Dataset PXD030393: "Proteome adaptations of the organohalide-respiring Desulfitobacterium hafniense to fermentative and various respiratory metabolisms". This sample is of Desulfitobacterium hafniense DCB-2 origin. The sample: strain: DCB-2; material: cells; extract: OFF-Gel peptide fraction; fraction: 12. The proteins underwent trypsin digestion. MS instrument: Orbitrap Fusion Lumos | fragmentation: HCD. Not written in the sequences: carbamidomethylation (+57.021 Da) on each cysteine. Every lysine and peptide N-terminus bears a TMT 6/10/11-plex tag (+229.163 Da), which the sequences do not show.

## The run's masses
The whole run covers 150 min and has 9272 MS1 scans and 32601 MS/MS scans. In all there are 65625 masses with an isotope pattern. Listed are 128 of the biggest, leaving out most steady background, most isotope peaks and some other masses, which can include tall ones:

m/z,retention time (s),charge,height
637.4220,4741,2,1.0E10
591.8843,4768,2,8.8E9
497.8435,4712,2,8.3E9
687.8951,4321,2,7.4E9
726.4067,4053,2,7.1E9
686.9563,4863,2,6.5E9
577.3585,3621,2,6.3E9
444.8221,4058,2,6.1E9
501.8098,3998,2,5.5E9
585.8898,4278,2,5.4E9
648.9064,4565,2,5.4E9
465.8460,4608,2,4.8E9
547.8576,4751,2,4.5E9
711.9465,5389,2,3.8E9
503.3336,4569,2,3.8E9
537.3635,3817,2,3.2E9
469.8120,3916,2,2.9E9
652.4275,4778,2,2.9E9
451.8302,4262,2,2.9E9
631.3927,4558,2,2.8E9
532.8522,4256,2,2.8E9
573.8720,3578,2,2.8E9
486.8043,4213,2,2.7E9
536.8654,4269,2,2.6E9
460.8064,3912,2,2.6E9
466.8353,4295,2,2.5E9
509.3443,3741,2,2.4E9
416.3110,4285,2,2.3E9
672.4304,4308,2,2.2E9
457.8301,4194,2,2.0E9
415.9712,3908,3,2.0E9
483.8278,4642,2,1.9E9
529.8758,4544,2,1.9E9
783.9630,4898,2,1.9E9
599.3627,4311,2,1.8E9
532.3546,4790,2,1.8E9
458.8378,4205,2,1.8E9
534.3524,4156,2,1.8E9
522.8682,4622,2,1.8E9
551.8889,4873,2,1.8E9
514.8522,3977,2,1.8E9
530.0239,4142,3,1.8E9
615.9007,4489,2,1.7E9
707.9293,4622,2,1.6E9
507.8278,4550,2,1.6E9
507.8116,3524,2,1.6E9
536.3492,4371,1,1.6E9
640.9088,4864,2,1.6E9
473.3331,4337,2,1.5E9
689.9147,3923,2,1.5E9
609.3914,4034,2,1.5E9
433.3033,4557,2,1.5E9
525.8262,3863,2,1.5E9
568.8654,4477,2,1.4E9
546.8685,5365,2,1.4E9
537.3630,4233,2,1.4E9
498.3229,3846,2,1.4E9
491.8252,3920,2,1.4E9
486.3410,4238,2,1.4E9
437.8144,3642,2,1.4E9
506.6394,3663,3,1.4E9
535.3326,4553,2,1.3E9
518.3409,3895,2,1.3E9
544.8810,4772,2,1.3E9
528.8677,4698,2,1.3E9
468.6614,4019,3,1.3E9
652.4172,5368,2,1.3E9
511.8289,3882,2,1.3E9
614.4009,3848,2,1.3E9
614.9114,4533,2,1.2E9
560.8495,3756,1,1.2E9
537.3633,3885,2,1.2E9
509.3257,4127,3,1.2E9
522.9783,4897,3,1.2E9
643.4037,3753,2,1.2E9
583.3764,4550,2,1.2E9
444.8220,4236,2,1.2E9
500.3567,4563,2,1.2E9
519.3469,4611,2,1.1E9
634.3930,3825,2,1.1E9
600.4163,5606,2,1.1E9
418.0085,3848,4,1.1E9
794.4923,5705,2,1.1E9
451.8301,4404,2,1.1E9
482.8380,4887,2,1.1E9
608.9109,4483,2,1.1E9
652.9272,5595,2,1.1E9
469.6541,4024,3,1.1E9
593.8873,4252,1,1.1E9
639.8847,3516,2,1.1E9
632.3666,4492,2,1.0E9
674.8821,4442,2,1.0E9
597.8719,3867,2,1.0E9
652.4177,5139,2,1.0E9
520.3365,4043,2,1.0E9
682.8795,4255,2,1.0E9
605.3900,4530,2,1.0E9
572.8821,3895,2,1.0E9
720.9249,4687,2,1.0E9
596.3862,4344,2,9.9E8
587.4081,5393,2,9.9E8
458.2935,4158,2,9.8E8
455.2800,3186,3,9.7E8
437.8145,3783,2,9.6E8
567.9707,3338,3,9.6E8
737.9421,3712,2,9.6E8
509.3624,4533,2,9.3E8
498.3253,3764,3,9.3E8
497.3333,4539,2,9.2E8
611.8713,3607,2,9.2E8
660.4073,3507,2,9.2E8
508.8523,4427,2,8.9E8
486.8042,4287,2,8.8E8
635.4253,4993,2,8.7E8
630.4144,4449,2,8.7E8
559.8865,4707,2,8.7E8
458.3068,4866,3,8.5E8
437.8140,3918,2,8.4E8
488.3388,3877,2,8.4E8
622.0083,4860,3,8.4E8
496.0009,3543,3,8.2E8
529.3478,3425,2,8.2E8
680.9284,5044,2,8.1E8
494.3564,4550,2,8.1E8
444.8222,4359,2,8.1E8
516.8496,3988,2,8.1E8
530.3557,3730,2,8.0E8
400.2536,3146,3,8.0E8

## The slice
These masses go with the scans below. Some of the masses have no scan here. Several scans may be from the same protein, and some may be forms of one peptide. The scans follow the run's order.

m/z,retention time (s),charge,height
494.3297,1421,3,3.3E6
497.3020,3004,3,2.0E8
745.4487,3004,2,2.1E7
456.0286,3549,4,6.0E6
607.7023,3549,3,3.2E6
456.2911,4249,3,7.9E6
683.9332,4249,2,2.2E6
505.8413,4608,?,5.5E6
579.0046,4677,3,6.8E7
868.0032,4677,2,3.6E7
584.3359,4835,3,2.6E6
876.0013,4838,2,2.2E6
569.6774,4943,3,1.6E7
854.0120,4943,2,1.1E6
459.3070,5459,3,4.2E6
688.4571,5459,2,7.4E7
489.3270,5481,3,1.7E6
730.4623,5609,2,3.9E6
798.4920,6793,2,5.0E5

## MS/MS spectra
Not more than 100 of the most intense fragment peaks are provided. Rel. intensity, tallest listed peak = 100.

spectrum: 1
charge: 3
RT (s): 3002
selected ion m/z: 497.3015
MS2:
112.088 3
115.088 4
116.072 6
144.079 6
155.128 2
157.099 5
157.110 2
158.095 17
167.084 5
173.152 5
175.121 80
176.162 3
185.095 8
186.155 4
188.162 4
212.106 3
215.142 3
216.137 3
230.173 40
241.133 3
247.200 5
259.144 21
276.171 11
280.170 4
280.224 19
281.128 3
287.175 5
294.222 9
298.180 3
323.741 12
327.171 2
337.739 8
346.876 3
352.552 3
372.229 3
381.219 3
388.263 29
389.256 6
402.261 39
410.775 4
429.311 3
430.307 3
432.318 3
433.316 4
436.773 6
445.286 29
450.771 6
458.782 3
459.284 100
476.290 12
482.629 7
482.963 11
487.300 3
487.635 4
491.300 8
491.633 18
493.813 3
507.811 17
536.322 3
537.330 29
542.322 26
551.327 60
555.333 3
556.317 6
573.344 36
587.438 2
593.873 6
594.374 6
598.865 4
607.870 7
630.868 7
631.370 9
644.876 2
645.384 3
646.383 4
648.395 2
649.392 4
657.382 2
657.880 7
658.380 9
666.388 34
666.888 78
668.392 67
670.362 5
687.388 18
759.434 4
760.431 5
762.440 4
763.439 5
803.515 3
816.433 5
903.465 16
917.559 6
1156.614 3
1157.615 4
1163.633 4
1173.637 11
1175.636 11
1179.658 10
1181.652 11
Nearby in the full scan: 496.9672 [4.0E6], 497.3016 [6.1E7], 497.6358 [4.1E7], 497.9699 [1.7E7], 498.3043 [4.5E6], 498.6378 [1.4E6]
Annotation: 175.12 [y_1 +R], 276.17 [y_2 +T], 389.26 [y_3 +I], 476.29 [y_4 +S], 573.34 [y_5 +P], 287.18 [y_5^2], 687.39 [y_6 +N], 816.43 [y_7 +E], 903.47 [y_8 +S], 587.44 [b_1 +K], 294.22 [b_1^2], 337.74 [b_2^2 +S], 803.52 [b_3 +E], 402.26 [b_3^2], 917.56 [b_4 +N], 459.28 [b_4^2], 507.81 [b_5^2 +P], 551.33 [b_6^2 +S], 607.87 [b_7^2 +I], 157.11 [y_1-H2O], 158.10 [y_1-NH3], 259.14 [y_2-NH3], 372.23 [y_3-NH3], 555.33 [y_5-H2O], 556.32 [y_5-NH3], 670.36 [y_6-NH3], 450.77 [b_4-NH3^2], 542.32 [b_6-H2O^2], 598.87 [b_7-H2O^2], 649.39 [b_8-H2O^2], 491.30 [parent-H2O^3], 491.63 [parent-NH3^3], 157.10 [internal-PS-CO], 167.08 [internal-PS-H2O], 185.10 [internal-PS], 212.11 [internal-NP], 215.14 [internal-IT], 280.17 [internal-PSI-H2O], 298.18 [internal-PSI], 112.09 [imm. R-NH3], 230.17 [tag ion]
Peptide: KSENPSITR (99%)
From: ATP-dependent Clp protease ATP-binding subunit ClpX (clpX, B8FVI0)

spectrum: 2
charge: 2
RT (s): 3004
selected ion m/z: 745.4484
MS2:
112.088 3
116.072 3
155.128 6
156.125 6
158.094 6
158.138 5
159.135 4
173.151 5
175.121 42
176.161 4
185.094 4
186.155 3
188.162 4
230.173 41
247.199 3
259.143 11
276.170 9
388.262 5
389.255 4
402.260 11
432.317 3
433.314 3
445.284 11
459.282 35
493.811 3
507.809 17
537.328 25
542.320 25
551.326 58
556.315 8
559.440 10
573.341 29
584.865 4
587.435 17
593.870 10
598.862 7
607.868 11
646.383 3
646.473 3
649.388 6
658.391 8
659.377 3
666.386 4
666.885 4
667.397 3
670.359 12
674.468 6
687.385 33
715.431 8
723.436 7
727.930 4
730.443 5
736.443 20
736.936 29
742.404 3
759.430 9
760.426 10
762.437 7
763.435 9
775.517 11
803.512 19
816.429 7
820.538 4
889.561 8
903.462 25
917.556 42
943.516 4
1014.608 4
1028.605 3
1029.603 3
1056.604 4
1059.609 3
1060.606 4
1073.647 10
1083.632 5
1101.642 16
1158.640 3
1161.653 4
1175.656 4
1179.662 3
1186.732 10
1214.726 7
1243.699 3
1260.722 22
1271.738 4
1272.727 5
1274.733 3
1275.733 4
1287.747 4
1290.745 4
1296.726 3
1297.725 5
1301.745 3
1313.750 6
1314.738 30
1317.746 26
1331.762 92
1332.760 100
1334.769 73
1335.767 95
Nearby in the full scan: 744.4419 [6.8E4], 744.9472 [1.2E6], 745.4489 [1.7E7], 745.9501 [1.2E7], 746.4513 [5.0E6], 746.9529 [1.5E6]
Same neutral mass as scan 1, in a different charge state and at about the same time. Shared peaks include scan 1's b_7^2, y_1, y_2, y_3, y_5, y_6, y_7 and y_8.
Annotation: 175.12 [y_1 +R], 276.17 [y_2 +T], 389.26 [y_3 +I], 573.34 [y_5 +PS], 687.39 [y_6 +N], 816.43 [y_7 +E], 903.46 [y_8 +S], 587.44 [b_1 +K], 674.47 [b_2 +S], 803.51 [b_3 +E], 917.56 [b_4 +N], 459.28 [b_4^2], 1014.61 [b_5 +P], 507.81 [b_5^2], 1101.64 [b_6 +S], 551.33 [b_6^2], 1214.73 [b_7 +I], 607.87 [b_7^2], 658.39 [b_8^2 +T], 158.09 [y_1-NH3], 259.14 [y_2-NH3], 556.32 [y_5-NH3], 670.36 [y_6-NH3], 1083.63 [b_6-H2O], 542.32 [b_6-H2O^2], 598.86 [b_7-H2O^2], 649.39 [b_8-H2O^2], 559.44 [a_1], 646.47 [a_2], 775.52 [a_3], 889.56 [a_4], 1073.65 [a_6], 1186.73 [a_7], 736.44 [parent-H2O^2], 736.94 [parent-NH3^2], 185.09 [internal-PS], 112.09 [imm. R-NH3], 230.17 [tag ion]
Peptide: KSENPSITR (99%)
From: ATP-dependent Clp protease ATP-binding subunit ClpX (clpX, B8FVI0)

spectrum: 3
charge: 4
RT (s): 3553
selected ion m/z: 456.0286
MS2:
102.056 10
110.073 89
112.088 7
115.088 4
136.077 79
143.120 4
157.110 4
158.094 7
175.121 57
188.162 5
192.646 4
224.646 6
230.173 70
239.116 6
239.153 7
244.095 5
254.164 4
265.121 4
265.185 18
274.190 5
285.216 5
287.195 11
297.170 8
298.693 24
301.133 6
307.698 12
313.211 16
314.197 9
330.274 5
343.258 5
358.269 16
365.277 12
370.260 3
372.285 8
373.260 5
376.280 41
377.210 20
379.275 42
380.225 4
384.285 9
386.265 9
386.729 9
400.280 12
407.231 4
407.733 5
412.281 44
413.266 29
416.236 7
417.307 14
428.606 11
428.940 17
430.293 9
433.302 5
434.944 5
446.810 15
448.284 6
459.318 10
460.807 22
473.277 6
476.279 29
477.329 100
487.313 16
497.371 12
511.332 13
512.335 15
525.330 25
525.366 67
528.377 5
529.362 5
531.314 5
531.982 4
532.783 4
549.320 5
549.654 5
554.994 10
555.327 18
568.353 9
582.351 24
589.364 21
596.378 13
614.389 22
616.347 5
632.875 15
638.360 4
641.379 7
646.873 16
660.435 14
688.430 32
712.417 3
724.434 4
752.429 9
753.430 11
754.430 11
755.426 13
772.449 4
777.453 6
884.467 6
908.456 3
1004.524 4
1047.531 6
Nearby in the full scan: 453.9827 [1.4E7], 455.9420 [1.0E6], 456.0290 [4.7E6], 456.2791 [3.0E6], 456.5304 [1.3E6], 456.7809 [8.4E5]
Annotation: 175.12 [y_1 +R], 430.29 [y_3 +VR], 529.36 [y_4 +V], 265.19 [y_4^2], 772.45 [y_6 +NE], 386.73 [y_6^2], 532.78 [y_8^2 +YE], 287.20 [b_1 +G], 400.28 [b_2 +I], 379.28 [b_3^2 +K], 460.81 [b_4^2 +Y], 525.33 [b_5^2 +E], 582.35 [b_6^2 +N], 646.87 [b_7^2 +E], 157.11 [y_1-H2O], 158.09 [y_1-NH3], 313.21 [y_2-H2O], 314.20 [y_2-NH3], 412.28 [y_3-H2O], 413.27 [y_3-NH3], 512.34 [y_4-NH3], 641.38 [y_5-NH3], 755.43 [y_6-NH3], 884.47 [y_7-NH3], 1047.53 [y_8-NH3], 638.36 [b_7-NH3^2], 372.29 [a_2], 102.06 [imm. E], 112.09 [imm. R-NH3], 136.08 [imm. Y], 230.17 [tag ion]
Peptide: GIKYENEVVRR (99%)
From: Large ribosomal subunit protein uL6 (rplF, B8G1Y1)
Further peaks fit a co-eluting peptide: M[Oxidation]VLYHTK, charge 3, m/z 455.94; its peaks: 376.28 [y_1], 476.28 [b_2], 477.33 [y_2], 589.36 [b_3], 614.39 [y_3], 752.43 [b_4], 777.45 [y_4]

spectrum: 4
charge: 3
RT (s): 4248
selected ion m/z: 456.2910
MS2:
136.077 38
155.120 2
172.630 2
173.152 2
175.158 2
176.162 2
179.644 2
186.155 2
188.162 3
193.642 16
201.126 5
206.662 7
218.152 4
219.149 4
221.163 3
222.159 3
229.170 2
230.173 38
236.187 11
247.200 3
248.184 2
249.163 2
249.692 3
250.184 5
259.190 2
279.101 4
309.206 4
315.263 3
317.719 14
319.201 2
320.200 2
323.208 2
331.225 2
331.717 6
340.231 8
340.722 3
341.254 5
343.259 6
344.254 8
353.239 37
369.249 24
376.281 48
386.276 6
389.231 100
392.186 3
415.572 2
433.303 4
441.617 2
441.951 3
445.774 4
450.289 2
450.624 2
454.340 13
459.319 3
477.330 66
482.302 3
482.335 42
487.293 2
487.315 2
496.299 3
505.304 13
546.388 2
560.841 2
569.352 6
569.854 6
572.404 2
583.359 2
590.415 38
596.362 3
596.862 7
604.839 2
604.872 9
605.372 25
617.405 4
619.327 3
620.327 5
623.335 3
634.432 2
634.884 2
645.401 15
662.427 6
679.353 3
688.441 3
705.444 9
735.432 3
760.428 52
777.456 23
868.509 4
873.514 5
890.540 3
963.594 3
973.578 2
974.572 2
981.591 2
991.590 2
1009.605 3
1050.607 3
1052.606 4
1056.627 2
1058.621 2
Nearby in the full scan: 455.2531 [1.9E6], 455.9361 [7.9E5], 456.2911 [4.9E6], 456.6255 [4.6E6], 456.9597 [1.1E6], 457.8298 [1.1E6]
Annotation: 376.28 [y_1 +K], 477.33 [y_2 +T], 590.42 [y_3 +L], 705.44 [y_4 +D], 868.51 [y_5 +Y], 981.59 [y_6 +L], 386.28 [b_1 +R], 193.64 [b_1^2], 250.18 [b_2^2 +L], 662.43 [b_3 +Y], 331.72 [b_3^2], 777.46 [b_4 +D], 389.23 [b_4^2], 890.54 [b_5 +L], 445.77 [b_5^2], 991.59 [b_6 +T], 496.30 [b_6^2], 459.32 [y_2-H2O], 572.40 [y_3-H2O], 482.34 [b_2-NH3], 645.40 [b_3-NH3], 323.21 [b_3-NH3^2], 760.43 [b_4-NH3], 873.51 [b_5-NH3], 973.58 [b_6-H2O], 974.57 [b_6-NH3], 487.29 [b_6-H2O^2], 634.43 [a_3], 963.59 [a_6], 450.29 [parent-H2O^3], 279.10 [internal-YD], 392.19 [internal-LYD], 136.08 [imm. Y], 230.17 [tag ion], 450.62 [parent-H2O^3 M+1]
Peptide: RLYDLTK (99%)
From: Cupin 2 conserved barrel domain protein (Dhaf_4381, B8FVI4)

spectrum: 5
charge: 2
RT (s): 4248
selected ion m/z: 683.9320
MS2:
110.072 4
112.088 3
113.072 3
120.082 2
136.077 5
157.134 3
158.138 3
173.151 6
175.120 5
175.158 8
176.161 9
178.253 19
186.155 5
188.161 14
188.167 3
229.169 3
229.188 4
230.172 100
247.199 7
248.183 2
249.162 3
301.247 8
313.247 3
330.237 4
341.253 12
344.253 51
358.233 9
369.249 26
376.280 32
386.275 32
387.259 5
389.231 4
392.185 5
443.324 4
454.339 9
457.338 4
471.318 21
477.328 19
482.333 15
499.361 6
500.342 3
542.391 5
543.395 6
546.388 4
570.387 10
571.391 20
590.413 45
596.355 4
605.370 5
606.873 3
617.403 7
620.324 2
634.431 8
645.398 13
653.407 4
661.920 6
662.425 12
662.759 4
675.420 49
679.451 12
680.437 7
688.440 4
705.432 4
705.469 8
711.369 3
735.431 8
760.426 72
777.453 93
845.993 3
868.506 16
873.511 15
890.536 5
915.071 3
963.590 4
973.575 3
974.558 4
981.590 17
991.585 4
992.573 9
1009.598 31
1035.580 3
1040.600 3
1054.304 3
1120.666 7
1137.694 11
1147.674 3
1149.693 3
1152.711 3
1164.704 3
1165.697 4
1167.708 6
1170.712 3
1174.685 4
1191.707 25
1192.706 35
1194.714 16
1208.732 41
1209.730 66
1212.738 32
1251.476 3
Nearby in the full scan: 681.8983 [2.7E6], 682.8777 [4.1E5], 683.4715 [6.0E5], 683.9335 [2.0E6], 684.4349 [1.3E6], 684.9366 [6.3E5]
Same neutral mass as scan 4, at another charge and at about the same time. Shared peaks include scan 4's b_4^2, b_5, b_6, y_1, y_2, y_3, y_5 and y_6.
Annotation: 376.28 [y_1 +K], 477.33 [y_2 +T], 590.41 [y_3 +L], 868.51 [y_5 +YD], 981.59 [y_6 +L], 386.28 [b_1 +R], 499.36 [b_2 +L], 662.43 [b_3 +Y], 777.45 [b_4 +D], 389.23 [b_4^2], 890.54 [b_5 +L], 991.59 [b_6 +T], 482.33 [b_2-NH3], 645.40 [b_3-NH3], 760.43 [b_4-NH3], 873.51 [b_5-NH3], 973.58 [b_6-H2O], 974.56 [b_6-NH3], 634.43 [a_3], 963.59 [a_6], 675.42 [parent-NH3^2], 392.19 [internal-LYD], 112.09 [imm. R-NH3], 136.08 [imm. Y], 230.17 [tag ion]
Peptide: RLYDLTK (99%)
From: Cupin 2 conserved barrel domain protein (Dhaf_4381, B8FVI4)

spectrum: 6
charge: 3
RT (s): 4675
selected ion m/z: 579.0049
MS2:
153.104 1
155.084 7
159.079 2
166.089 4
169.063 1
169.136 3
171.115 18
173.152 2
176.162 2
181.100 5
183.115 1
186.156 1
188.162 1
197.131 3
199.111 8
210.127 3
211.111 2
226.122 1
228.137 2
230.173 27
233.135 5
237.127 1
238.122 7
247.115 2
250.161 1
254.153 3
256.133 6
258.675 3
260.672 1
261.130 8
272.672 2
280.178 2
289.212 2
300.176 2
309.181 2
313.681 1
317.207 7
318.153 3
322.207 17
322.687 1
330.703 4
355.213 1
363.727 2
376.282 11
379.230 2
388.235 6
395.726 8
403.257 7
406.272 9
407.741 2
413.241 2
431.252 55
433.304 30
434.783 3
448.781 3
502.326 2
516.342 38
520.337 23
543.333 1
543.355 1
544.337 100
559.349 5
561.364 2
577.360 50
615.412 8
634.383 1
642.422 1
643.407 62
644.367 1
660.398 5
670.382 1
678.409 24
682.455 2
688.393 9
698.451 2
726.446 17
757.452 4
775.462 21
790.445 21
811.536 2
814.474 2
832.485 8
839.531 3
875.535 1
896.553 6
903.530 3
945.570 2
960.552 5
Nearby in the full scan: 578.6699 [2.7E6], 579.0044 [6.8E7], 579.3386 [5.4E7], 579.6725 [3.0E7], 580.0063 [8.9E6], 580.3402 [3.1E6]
Annotation: 376.28 [y_1 +K], 433.30 [y_2 +G], 520.34 [y_3 +S], 260.67 [y_3^2], 577.36 [y_4 +G], 678.41 [y_5 +T], 775.46 [y_6 +P], 388.24 [y_6^2], 832.49 [y_7 +G], 945.57 [y_8 +L], 317.21 [b_1 +S], 431.25 [b_2 +N], 544.34 [b_3 +I], 643.41 [b_4 +V], 790.45 [b_5 +M[Oxidation]], 903.53 [b_6 +L], 960.55 [b_7 +G], 502.33 [y_3-H2O], 559.35 [y_4-H2O], 280.18 [y_4-H2O^2], 660.40 [y_5-H2O], 330.70 [y_5-H2O^2], 757.45 [y_6-H2O], 379.23 [y_6-H2O^2], 814.47 [y_7-H2O], 407.74 [y_7-H2O^2], 644.37 [y_11-NH3^2], 413.24 [b_2-H2O], 726.45 [b_5-CH4SO], 839.53 [b_6-CH4SO], 896.55 [b_7-CH4SO], 289.21 [a_1], 403.26 [a_2], 516.34 [a_3], 615.41 [a_4], 875.54 [a_6], 155.08 [internal-GP], 159.08 [internal-TG], 171.12 [internal-LG], 181.10 [internal-PT-H2O], 199.11 [internal-PT], 228.14 [internal-NI], 233.14 [internal-M[Oxidation]L-CO], 238.12 [internal-GPT-H2O], 247.12 [internal-VM[Oxidation]], 256.13 [internal-GPT], 261.13 [internal-M[Oxidation]L], 318.15 [internal-M[Oxidation]LG], 230.17 [tag ion]
Peptide: SNIVM[Oxidation]LGPTGSGK (99%)
From: ATP-dependent Clp protease ATP-binding subunit ClpX (clpX, B8FVI0)

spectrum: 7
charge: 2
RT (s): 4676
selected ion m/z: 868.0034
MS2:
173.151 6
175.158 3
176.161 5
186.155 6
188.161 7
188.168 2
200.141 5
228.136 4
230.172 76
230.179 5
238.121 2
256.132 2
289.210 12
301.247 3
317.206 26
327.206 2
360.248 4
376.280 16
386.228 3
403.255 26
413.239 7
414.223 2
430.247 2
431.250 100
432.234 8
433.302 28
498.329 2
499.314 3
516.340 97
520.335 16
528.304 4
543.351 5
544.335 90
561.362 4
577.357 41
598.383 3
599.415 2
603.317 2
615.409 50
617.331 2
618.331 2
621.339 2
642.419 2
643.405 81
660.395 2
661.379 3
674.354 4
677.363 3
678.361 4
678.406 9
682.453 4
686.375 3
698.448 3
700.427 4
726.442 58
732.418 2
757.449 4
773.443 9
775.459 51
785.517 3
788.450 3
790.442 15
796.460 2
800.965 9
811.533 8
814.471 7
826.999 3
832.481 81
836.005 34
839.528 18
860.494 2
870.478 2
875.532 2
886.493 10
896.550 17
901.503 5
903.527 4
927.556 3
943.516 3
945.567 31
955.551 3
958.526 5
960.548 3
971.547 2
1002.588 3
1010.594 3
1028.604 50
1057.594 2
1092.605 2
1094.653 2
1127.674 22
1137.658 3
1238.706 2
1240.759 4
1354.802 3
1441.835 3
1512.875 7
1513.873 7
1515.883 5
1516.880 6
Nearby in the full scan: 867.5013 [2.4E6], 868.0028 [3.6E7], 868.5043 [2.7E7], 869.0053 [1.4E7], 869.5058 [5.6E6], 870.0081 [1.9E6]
Same neutral mass as scan 6, in a different charge state and at about the same time. The peaks in common include scan 6's y_1, y_2, y_3, y_4, y_5, y_6, y_7 and y_8.
Annotation: 376.28 [y_1 +K], 433.30 [y_2 +G], 520.34 [y_3 +S], 577.36 [y_4 +G], 678.41 [y_5 +T], 775.46 [y_6 +P], 832.48 [y_7 +G], 945.57 [y_8 +L], 1092.61 [y_9 +M[Oxidation]], 317.21 [b_1 +S], 431.25 [b_2 +N], 544.34 [b_3 +I], 643.41 [b_4 +V], 790.44 [b_5 +M[Oxidation]], 903.53 [b_6 +L], 960.55 [b_7 +G], 1057.59 [b_8 +P], 660.40 [y_5-H2O], 661.38 [y_5-NH3], 757.45 [y_6-H2O], 814.47 [y_7-H2O], 927.56 [y_8-H2O], 1028.60 [y_9-CH4SO], 1127.67 [y_10-CH4SO], 1240.76 [y_11-CH4SO], 1354.80 [y_12-CH4SO], 413.24 [b_2-H2O], 414.22 [b_2-NH3], 726.44 [b_5-CH4SO], 839.53 [b_6-CH4SO], 886.49 [b_6-NH3], 896.55 [b_7-CH4SO], 943.52 [b_7-NH3], 1094.65 [b_9-CH4SO], 1238.71 [b_11-CH4SO], 289.21 [a_1], 403.26 [a_2], 516.34 [a_3], 615.41 [a_4], 875.53 [a_6], 836.01 [parent-CH4SO^2], 200.14 [internal-NI-CO], 228.14 [internal-NI], 238.12 [internal-GPT-H2O], 256.13 [internal-GPT], 327.21 [internal-NIV], 230.17 [tag ion]
Peptide: SNIVM[Oxidation]LGPTGSGK (99%)
From: ATP-dependent Clp protease ATP-binding subunit ClpX (clpX, B8FVI0)

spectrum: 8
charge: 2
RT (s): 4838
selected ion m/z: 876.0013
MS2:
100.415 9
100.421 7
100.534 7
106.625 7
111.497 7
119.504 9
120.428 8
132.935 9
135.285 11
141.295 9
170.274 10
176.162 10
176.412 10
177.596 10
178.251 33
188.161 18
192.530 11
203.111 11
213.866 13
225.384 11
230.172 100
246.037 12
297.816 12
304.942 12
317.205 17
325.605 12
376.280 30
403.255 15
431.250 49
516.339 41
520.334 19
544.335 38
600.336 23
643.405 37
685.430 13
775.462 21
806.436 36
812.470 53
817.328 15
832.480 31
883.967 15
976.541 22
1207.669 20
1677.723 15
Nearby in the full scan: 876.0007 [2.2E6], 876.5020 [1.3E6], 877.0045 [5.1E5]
Compared with scan 6, the neutral mass is about 16.00 Da heavier. Recurring here: scan 6's b_1, b_2, b_3, b_4, y_1, y_3, y_6 and y_7. Moved by the same mass: that scan's b_5 to 806.44, b_7 to 976.54.
Annotation: 376.28 [y_1 +K], 520.33 [y_3 +SG], 775.46 [y_6 +PTG], 832.48 [y_7 +G], 1207.67 [y_10 +VM[Dioxidation]L], 317.21 [b_1 +S], 431.25 [b_2 +N], 544.34 [b_3 +I], 643.41 [b_4 +V], 806.44 [b_5 +M[Dioxidation]], 976.54 [b_7 +LG], 403.26 [a_2], 516.34 [a_3], 230.17 [tag ion]
Peptide: SNIVM[Dioxidation]LGPTGSGK (90%)
From: ATP-dependent Clp protease ATP-binding subunit ClpX (clpX, B8FVI0)

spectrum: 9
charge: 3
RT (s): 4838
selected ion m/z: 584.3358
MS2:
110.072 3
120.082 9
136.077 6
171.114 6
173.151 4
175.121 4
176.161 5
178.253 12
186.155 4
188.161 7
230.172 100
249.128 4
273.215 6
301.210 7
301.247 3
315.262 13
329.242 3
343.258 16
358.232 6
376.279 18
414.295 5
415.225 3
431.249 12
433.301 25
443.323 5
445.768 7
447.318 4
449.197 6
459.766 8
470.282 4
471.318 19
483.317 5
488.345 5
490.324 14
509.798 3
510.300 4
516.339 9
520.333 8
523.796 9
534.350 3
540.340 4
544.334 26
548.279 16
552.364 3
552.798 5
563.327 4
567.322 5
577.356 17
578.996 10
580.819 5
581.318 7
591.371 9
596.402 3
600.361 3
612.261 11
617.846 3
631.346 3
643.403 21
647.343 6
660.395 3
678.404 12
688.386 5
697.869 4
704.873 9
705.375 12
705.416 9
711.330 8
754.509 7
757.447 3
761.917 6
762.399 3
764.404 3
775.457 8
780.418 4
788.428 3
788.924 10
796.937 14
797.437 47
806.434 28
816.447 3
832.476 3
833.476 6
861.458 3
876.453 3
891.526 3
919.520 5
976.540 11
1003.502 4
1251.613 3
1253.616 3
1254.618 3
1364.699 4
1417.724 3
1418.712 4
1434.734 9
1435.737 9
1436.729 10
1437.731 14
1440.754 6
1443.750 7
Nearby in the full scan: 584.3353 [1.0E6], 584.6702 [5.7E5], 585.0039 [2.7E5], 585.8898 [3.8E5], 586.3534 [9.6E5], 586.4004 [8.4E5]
The same neutral mass as scan 8, at another charge and at about the same time. Recurring here: scan 8's b_3, b_4, b_5, b_7, y_1, y_3, y_6 and y_7.
Annotation: 376.28 [y_1 +K], 433.30 [y_2 +G], 520.33 [y_3 +S], 577.36 [y_4 +G], 678.40 [y_5 +T], 775.46 [y_6 +P], 832.48 [y_7 +G], 431.25 [b_2 +SN], 544.33 [b_3 +I], 643.40 [b_4 +V], 806.43 [b_5 +M[Dioxidation]], 919.52 [b_6 +L], 976.54 [b_7 +G], 660.40 [y_5-H2O], 757.45 [y_6-H2O], 788.43 [b_5-H2O], 516.34 [a_3], 891.53 [a_6], 230.17 [tag ion]
Peptide: SNIVM[Dioxidation]LGPTGSGK (90%)
From: ATP-dependent Clp protease ATP-binding subunit ClpX (clpX, B8FVI0)

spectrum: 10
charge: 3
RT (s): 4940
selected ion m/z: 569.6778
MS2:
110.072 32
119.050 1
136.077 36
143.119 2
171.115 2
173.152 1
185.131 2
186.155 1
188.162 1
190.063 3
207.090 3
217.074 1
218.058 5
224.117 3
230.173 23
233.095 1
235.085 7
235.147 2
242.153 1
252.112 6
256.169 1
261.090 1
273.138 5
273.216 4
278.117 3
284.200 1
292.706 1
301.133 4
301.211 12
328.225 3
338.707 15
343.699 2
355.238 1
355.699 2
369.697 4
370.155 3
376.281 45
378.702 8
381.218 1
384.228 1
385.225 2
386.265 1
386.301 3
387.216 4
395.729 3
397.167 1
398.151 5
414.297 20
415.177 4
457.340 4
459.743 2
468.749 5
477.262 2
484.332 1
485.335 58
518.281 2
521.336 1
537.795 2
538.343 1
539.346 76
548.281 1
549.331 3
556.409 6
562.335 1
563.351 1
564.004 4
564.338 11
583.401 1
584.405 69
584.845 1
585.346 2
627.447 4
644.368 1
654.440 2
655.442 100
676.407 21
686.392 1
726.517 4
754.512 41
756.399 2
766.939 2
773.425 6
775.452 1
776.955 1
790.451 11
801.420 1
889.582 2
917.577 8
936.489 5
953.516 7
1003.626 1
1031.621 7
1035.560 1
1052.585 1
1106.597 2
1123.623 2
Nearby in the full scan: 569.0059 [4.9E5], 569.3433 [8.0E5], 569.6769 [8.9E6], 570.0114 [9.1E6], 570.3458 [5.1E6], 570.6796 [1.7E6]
Annotation: 376.28 [y_1 +K], 539.35 [y_2 +Y], 676.41 [y_3 +H], 338.71 [y_3^2], 790.45 [y_4 +N], 395.73 [y_4^2], 953.52 [y_5 +Y], 477.26 [y_5^2], 1052.59 [y_6 +V], 1123.62 [y_7 +A], 301.21 [b_1 +A], 414.30 [b_2 +L], 485.34 [b_3 +A], 584.41 [b_4 +V], 655.44 [b_5 +A], 754.51 [b_6 +V], 917.58 [b_7 +Y], 1031.62 [b_8 +N], 584.85 [b_9^2 +H], 521.34 [y_2-H2O], 773.43 [y_4-NH3], 387.22 [y_4-NH3^2], 936.49 [y_5-NH3], 468.75 [y_5-NH3^2], 1035.56 [y_6-NH3], 518.28 [y_6-NH3^2], 1106.60 [y_7-NH3], 273.22 [a_1], 386.30 [a_2], 457.34 [a_3], 556.41 [a_4], 627.45 [a_5], 726.52 [a_6], 889.58 [a_7], 1003.63 [a_8], 564.00 [parent-NH3^3], 143.12 [internal-AV-CO], 171.12 [internal-AV], 185.13 [internal-LA], 224.12 [internal-NH-CO], 242.15 [internal-AVA], 252.11 [internal-NH], 273.14 [internal-HY-CO], 278.12 [internal-YN], 284.20 [internal-LAV], 301.13 [internal-HY], 355.24 [internal-LAVA], 415.18 [internal-YNH], 110.07 [imm. H], 136.08 [imm. Y], 230.17 [tag ion], 585.35 [b_9^2 M+1]
Peptide: ALAVAVYNHYK (99%)
From: ATP-dependent Clp protease ATP-binding subunit ClpX (clpX, B8FVI0)

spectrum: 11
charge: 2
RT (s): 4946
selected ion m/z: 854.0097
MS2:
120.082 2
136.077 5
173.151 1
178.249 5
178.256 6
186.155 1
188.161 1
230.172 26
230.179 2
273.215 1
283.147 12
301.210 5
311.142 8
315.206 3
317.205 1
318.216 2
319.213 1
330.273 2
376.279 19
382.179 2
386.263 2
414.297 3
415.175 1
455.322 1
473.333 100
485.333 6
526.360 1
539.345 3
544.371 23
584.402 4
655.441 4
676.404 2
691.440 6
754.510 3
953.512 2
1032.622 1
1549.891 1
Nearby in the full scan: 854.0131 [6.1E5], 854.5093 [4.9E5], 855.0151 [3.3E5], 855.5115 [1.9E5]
Same neutral mass as scan 10, at another charge and at about the same time. Recurring here: scan 10's b_3, b_4, b_5, b_6, y_1, y_2, y_3 and y_5.
Annotation: 376.28 [y_1 +K], 539.35 [y_2 +Y], 676.40 [y_3 +H], 953.51 [y_5 +YN], 301.21 [b_1 +A], 414.30 [b_2 +L], 485.33 [b_3 +A], 584.40 [b_4 +V], 655.44 [b_5 +A], 754.51 [b_6 +V], 273.22 [a_1], 415.18 [internal-YNH], 136.08 [imm. Y], 230.17 [tag ion]
Peptide: ALAVAVYNHYK (99%)
From: ATP-dependent Clp protease ATP-binding subunit ClpX (clpX, B8FVI0)

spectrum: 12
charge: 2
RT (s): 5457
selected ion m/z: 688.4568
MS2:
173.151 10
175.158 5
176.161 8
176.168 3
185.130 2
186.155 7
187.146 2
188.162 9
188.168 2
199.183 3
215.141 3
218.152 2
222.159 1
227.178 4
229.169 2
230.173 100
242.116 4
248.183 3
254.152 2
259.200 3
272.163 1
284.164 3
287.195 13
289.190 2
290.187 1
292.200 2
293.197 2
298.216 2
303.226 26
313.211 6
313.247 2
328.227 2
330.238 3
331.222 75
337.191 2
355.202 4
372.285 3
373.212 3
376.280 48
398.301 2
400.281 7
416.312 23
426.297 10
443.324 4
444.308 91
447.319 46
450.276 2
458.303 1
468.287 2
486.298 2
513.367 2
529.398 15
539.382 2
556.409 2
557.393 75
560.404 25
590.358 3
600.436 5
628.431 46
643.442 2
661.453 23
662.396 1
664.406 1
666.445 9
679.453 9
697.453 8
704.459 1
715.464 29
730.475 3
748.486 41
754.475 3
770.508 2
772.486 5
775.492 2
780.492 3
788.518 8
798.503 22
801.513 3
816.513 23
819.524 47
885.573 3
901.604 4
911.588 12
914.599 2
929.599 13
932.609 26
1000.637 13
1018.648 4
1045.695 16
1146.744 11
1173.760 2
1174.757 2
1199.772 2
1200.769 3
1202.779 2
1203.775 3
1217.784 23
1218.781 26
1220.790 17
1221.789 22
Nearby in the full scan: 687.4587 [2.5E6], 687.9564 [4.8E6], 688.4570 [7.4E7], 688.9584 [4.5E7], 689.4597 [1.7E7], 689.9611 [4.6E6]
Annotation: 376.28 [y_1 +K], 447.32 [y_2 +A], 560.40 [y_3 +L], 661.45 [y_4 +T], 748.49 [y_5 +S], 819.52 [y_6 +A], 932.61 [y_7 +L], 1045.70 [y_8 +L], 331.22 [b_1 +T], 444.31 [b_2 +L], 557.39 [b_3 +L], 628.43 [b_4 +A], 715.46 [b_5 +S], 816.51 [b_6 +T], 929.60 [b_7 +L], 1000.64 [b_8 +A], 643.44 [y_4-H2O], 730.48 [y_5-H2O], 801.51 [y_6-H2O], 914.60 [y_7-H2O], 426.30 [b_2-H2O], 539.38 [b_3-H2O], 697.45 [b_5-H2O], 798.50 [b_6-H2O], 911.59 [b_7-H2O], 303.23 [a_1], 416.31 [a_2], 529.40 [a_3], 600.44 [a_4], 788.52 [a_6], 901.60 [a_7], 679.45 [parent-H2O^2], 185.13 [internal-LA], 187.15 [internal-TL-CO], 199.18 [internal-LL-CO], 215.14 [internal-TL], 227.18 [internal-LL], 254.15 [internal-LAS-H2O], 272.16 [internal-LAS], 298.22 [internal-LLA], 373.21 [internal-LAST], 230.17 [tag ion]
Peptide: TLLASTLAK (99%)
From: ATP-dependent Clp protease ATP-binding subunit ClpX (clpX, B8FVI0)

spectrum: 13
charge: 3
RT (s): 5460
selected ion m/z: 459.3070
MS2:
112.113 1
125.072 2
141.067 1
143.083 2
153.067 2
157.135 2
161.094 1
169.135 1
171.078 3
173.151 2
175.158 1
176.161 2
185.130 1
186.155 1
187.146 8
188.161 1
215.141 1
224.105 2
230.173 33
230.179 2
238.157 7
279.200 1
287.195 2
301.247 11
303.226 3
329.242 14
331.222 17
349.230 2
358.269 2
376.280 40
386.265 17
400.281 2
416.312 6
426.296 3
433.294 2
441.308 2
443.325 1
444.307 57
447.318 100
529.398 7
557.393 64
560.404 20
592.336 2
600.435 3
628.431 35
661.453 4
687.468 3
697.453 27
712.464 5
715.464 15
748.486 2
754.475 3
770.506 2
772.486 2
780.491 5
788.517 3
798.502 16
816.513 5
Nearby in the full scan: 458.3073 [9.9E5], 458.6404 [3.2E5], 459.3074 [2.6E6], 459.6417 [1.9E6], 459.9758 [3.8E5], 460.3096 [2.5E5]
The same neutral mass as scan 12, at another charge and at about the same time. Shared peaks include scan 12's b_4, b_5, b_6, y_1, y_2, y_3, y_4 and y_5.
Annotation: 376.28 [y_1 +K], 447.32 [y_2 +A], 560.40 [y_3 +L], 661.45 [y_4 +T], 748.49 [y_5 +S], 331.22 [b_1 +T], 444.31 [b_2 +L], 557.39 [b_3 +L], 628.43 [b_4 +A], 715.46 [b_5 +S], 816.51 [b_6 +T], 358.27 [y_1-H2O], 426.30 [b_2-H2O], 697.45 [b_5-H2O], 798.50 [b_6-H2O], 303.23 [a_1], 416.31 [a_2], 529.40 [a_3], 600.44 [a_4], 687.47 [a_5], 788.52 [a_6], 157.14 [internal-LA-CO], 185.13 [internal-LA], 187.15 [internal-TL-CO], 215.14 [internal-TL], 230.17 [tag ion]
Peptide: TLLASTLAK (99%)
From: ATP-dependent Clp protease ATP-binding subunit ClpX (clpX, B8FVI0)

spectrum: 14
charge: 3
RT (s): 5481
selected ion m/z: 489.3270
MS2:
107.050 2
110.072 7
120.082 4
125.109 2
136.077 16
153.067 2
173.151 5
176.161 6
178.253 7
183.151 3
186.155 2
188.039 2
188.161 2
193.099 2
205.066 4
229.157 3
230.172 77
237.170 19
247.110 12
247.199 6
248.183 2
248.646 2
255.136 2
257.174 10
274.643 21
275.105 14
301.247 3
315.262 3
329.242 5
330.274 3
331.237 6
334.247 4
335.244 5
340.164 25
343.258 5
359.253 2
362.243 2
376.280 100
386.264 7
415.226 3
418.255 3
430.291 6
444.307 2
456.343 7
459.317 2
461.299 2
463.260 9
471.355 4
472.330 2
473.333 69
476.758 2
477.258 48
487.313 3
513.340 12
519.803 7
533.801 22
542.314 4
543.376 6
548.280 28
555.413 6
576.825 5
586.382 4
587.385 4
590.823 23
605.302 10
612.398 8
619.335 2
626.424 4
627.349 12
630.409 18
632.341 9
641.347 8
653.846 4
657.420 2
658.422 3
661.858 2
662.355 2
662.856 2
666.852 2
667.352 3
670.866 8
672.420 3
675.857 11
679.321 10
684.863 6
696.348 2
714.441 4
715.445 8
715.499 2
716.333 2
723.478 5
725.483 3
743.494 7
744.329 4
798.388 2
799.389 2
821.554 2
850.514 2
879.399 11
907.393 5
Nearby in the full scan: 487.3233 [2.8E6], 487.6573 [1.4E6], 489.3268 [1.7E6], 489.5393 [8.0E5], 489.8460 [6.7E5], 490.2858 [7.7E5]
Annotation: 376.28 [y_1 +K], 513.34 [y_2 +H], 257.17 [y_2^2], 626.42 [y_3 +L], 723.48 [y_4 +P], 362.24 [y_4^2], 329.24 [b_1 +V], 430.29 [b_2 +T], 543.38 [b_3 +I], 630.41 [b_4 +S], 743.49 [b_5 +L], 359.25 [y_1-NH3], 612.40 [b_4-H2O], 725.48 [b_5-H2O], 301.25 [a_1], 715.50 [a_5], 110.07 [imm. H], 230.17 [tag ion]
Peptide: VTISLPLHK (98%)
From: histidine kinase (Dhaf_4673, B8FXR9)

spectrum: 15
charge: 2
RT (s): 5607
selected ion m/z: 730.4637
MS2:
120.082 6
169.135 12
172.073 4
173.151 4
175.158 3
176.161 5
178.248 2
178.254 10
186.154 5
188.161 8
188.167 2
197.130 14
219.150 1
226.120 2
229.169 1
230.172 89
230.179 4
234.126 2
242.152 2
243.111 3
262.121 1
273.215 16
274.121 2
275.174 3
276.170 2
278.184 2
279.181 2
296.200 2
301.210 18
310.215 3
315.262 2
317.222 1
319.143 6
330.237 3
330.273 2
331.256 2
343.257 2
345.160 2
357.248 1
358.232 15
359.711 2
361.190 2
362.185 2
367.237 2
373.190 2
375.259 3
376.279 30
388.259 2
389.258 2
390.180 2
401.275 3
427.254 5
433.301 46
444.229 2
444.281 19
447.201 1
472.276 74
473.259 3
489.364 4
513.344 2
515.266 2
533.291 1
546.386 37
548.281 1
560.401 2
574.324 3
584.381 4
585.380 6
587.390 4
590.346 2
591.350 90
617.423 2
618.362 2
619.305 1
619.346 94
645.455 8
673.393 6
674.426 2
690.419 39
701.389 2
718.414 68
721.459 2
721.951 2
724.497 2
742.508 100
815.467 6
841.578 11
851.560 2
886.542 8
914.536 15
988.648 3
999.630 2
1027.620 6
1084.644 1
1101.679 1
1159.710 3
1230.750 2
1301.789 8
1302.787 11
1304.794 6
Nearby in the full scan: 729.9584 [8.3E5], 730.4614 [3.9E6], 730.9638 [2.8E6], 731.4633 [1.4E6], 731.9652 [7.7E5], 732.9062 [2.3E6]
Annotation: none
Peptide: unassigned

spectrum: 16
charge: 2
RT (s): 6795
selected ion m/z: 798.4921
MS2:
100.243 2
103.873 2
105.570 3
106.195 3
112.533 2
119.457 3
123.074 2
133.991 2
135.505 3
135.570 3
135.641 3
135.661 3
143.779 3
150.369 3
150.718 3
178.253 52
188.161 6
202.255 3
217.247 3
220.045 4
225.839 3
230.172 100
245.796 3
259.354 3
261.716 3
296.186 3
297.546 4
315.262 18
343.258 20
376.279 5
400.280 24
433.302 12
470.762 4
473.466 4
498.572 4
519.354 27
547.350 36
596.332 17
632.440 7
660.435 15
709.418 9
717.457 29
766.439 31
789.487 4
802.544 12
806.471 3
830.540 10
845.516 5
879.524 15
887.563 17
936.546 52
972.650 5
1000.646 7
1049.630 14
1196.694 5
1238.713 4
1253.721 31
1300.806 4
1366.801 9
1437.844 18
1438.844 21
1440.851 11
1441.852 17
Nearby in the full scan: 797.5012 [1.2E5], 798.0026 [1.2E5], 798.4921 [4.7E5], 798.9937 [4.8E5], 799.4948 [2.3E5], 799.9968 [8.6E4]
Annotation: none
Peptide: unassigned

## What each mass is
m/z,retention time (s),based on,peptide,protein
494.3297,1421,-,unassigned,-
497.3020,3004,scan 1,KSENPSITR,clpX
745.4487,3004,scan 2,KSENPSITR,clpX
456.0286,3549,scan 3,GIKYENEVVRR,rplF
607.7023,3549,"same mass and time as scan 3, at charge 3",GIKYENEVVRR,rplF
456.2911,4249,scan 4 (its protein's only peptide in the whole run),RLYDLTK,Cupin 2 conserved barrel domain protein (B8FVI4) (rests on one peptide)
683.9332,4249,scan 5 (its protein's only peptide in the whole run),RLYDLTK,Cupin 2 conserved barrel domain protein (B8FVI4) (rests on one peptide)
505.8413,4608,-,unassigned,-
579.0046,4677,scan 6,SNIVM[Oxidation]LGPTGSGK,clpX
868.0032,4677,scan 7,SNIVM[Oxidation]LGPTGSGK,clpX
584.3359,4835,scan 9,SNIVM[Dioxidation]LGPTGSGK,clpX
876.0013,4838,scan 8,SNIVM[Dioxidation]LGPTGSGK,clpX
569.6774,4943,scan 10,ALAVAVYNHYK,clpX
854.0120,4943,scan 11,ALAVAVYNHYK,clpX
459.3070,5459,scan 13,TLLASTLAK,clpX
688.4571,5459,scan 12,TLLASTLAK,clpX
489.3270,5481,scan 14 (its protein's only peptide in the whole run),VTISLPLHK,histidine kinase (B8FXR9) (rests on one peptide)
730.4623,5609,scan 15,unassigned,-
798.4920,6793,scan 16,unassigned,-

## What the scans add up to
- Scans 1, 2, 6, 7, 8, 9, 10, 11, 12 and 13: 4 peptides of ATP-dependent Clp protease ATP-binding subunit ClpX (clpX, B8FVI0). These scans cover residues 84-94, 110-131 and 189-197 of its 421 residues.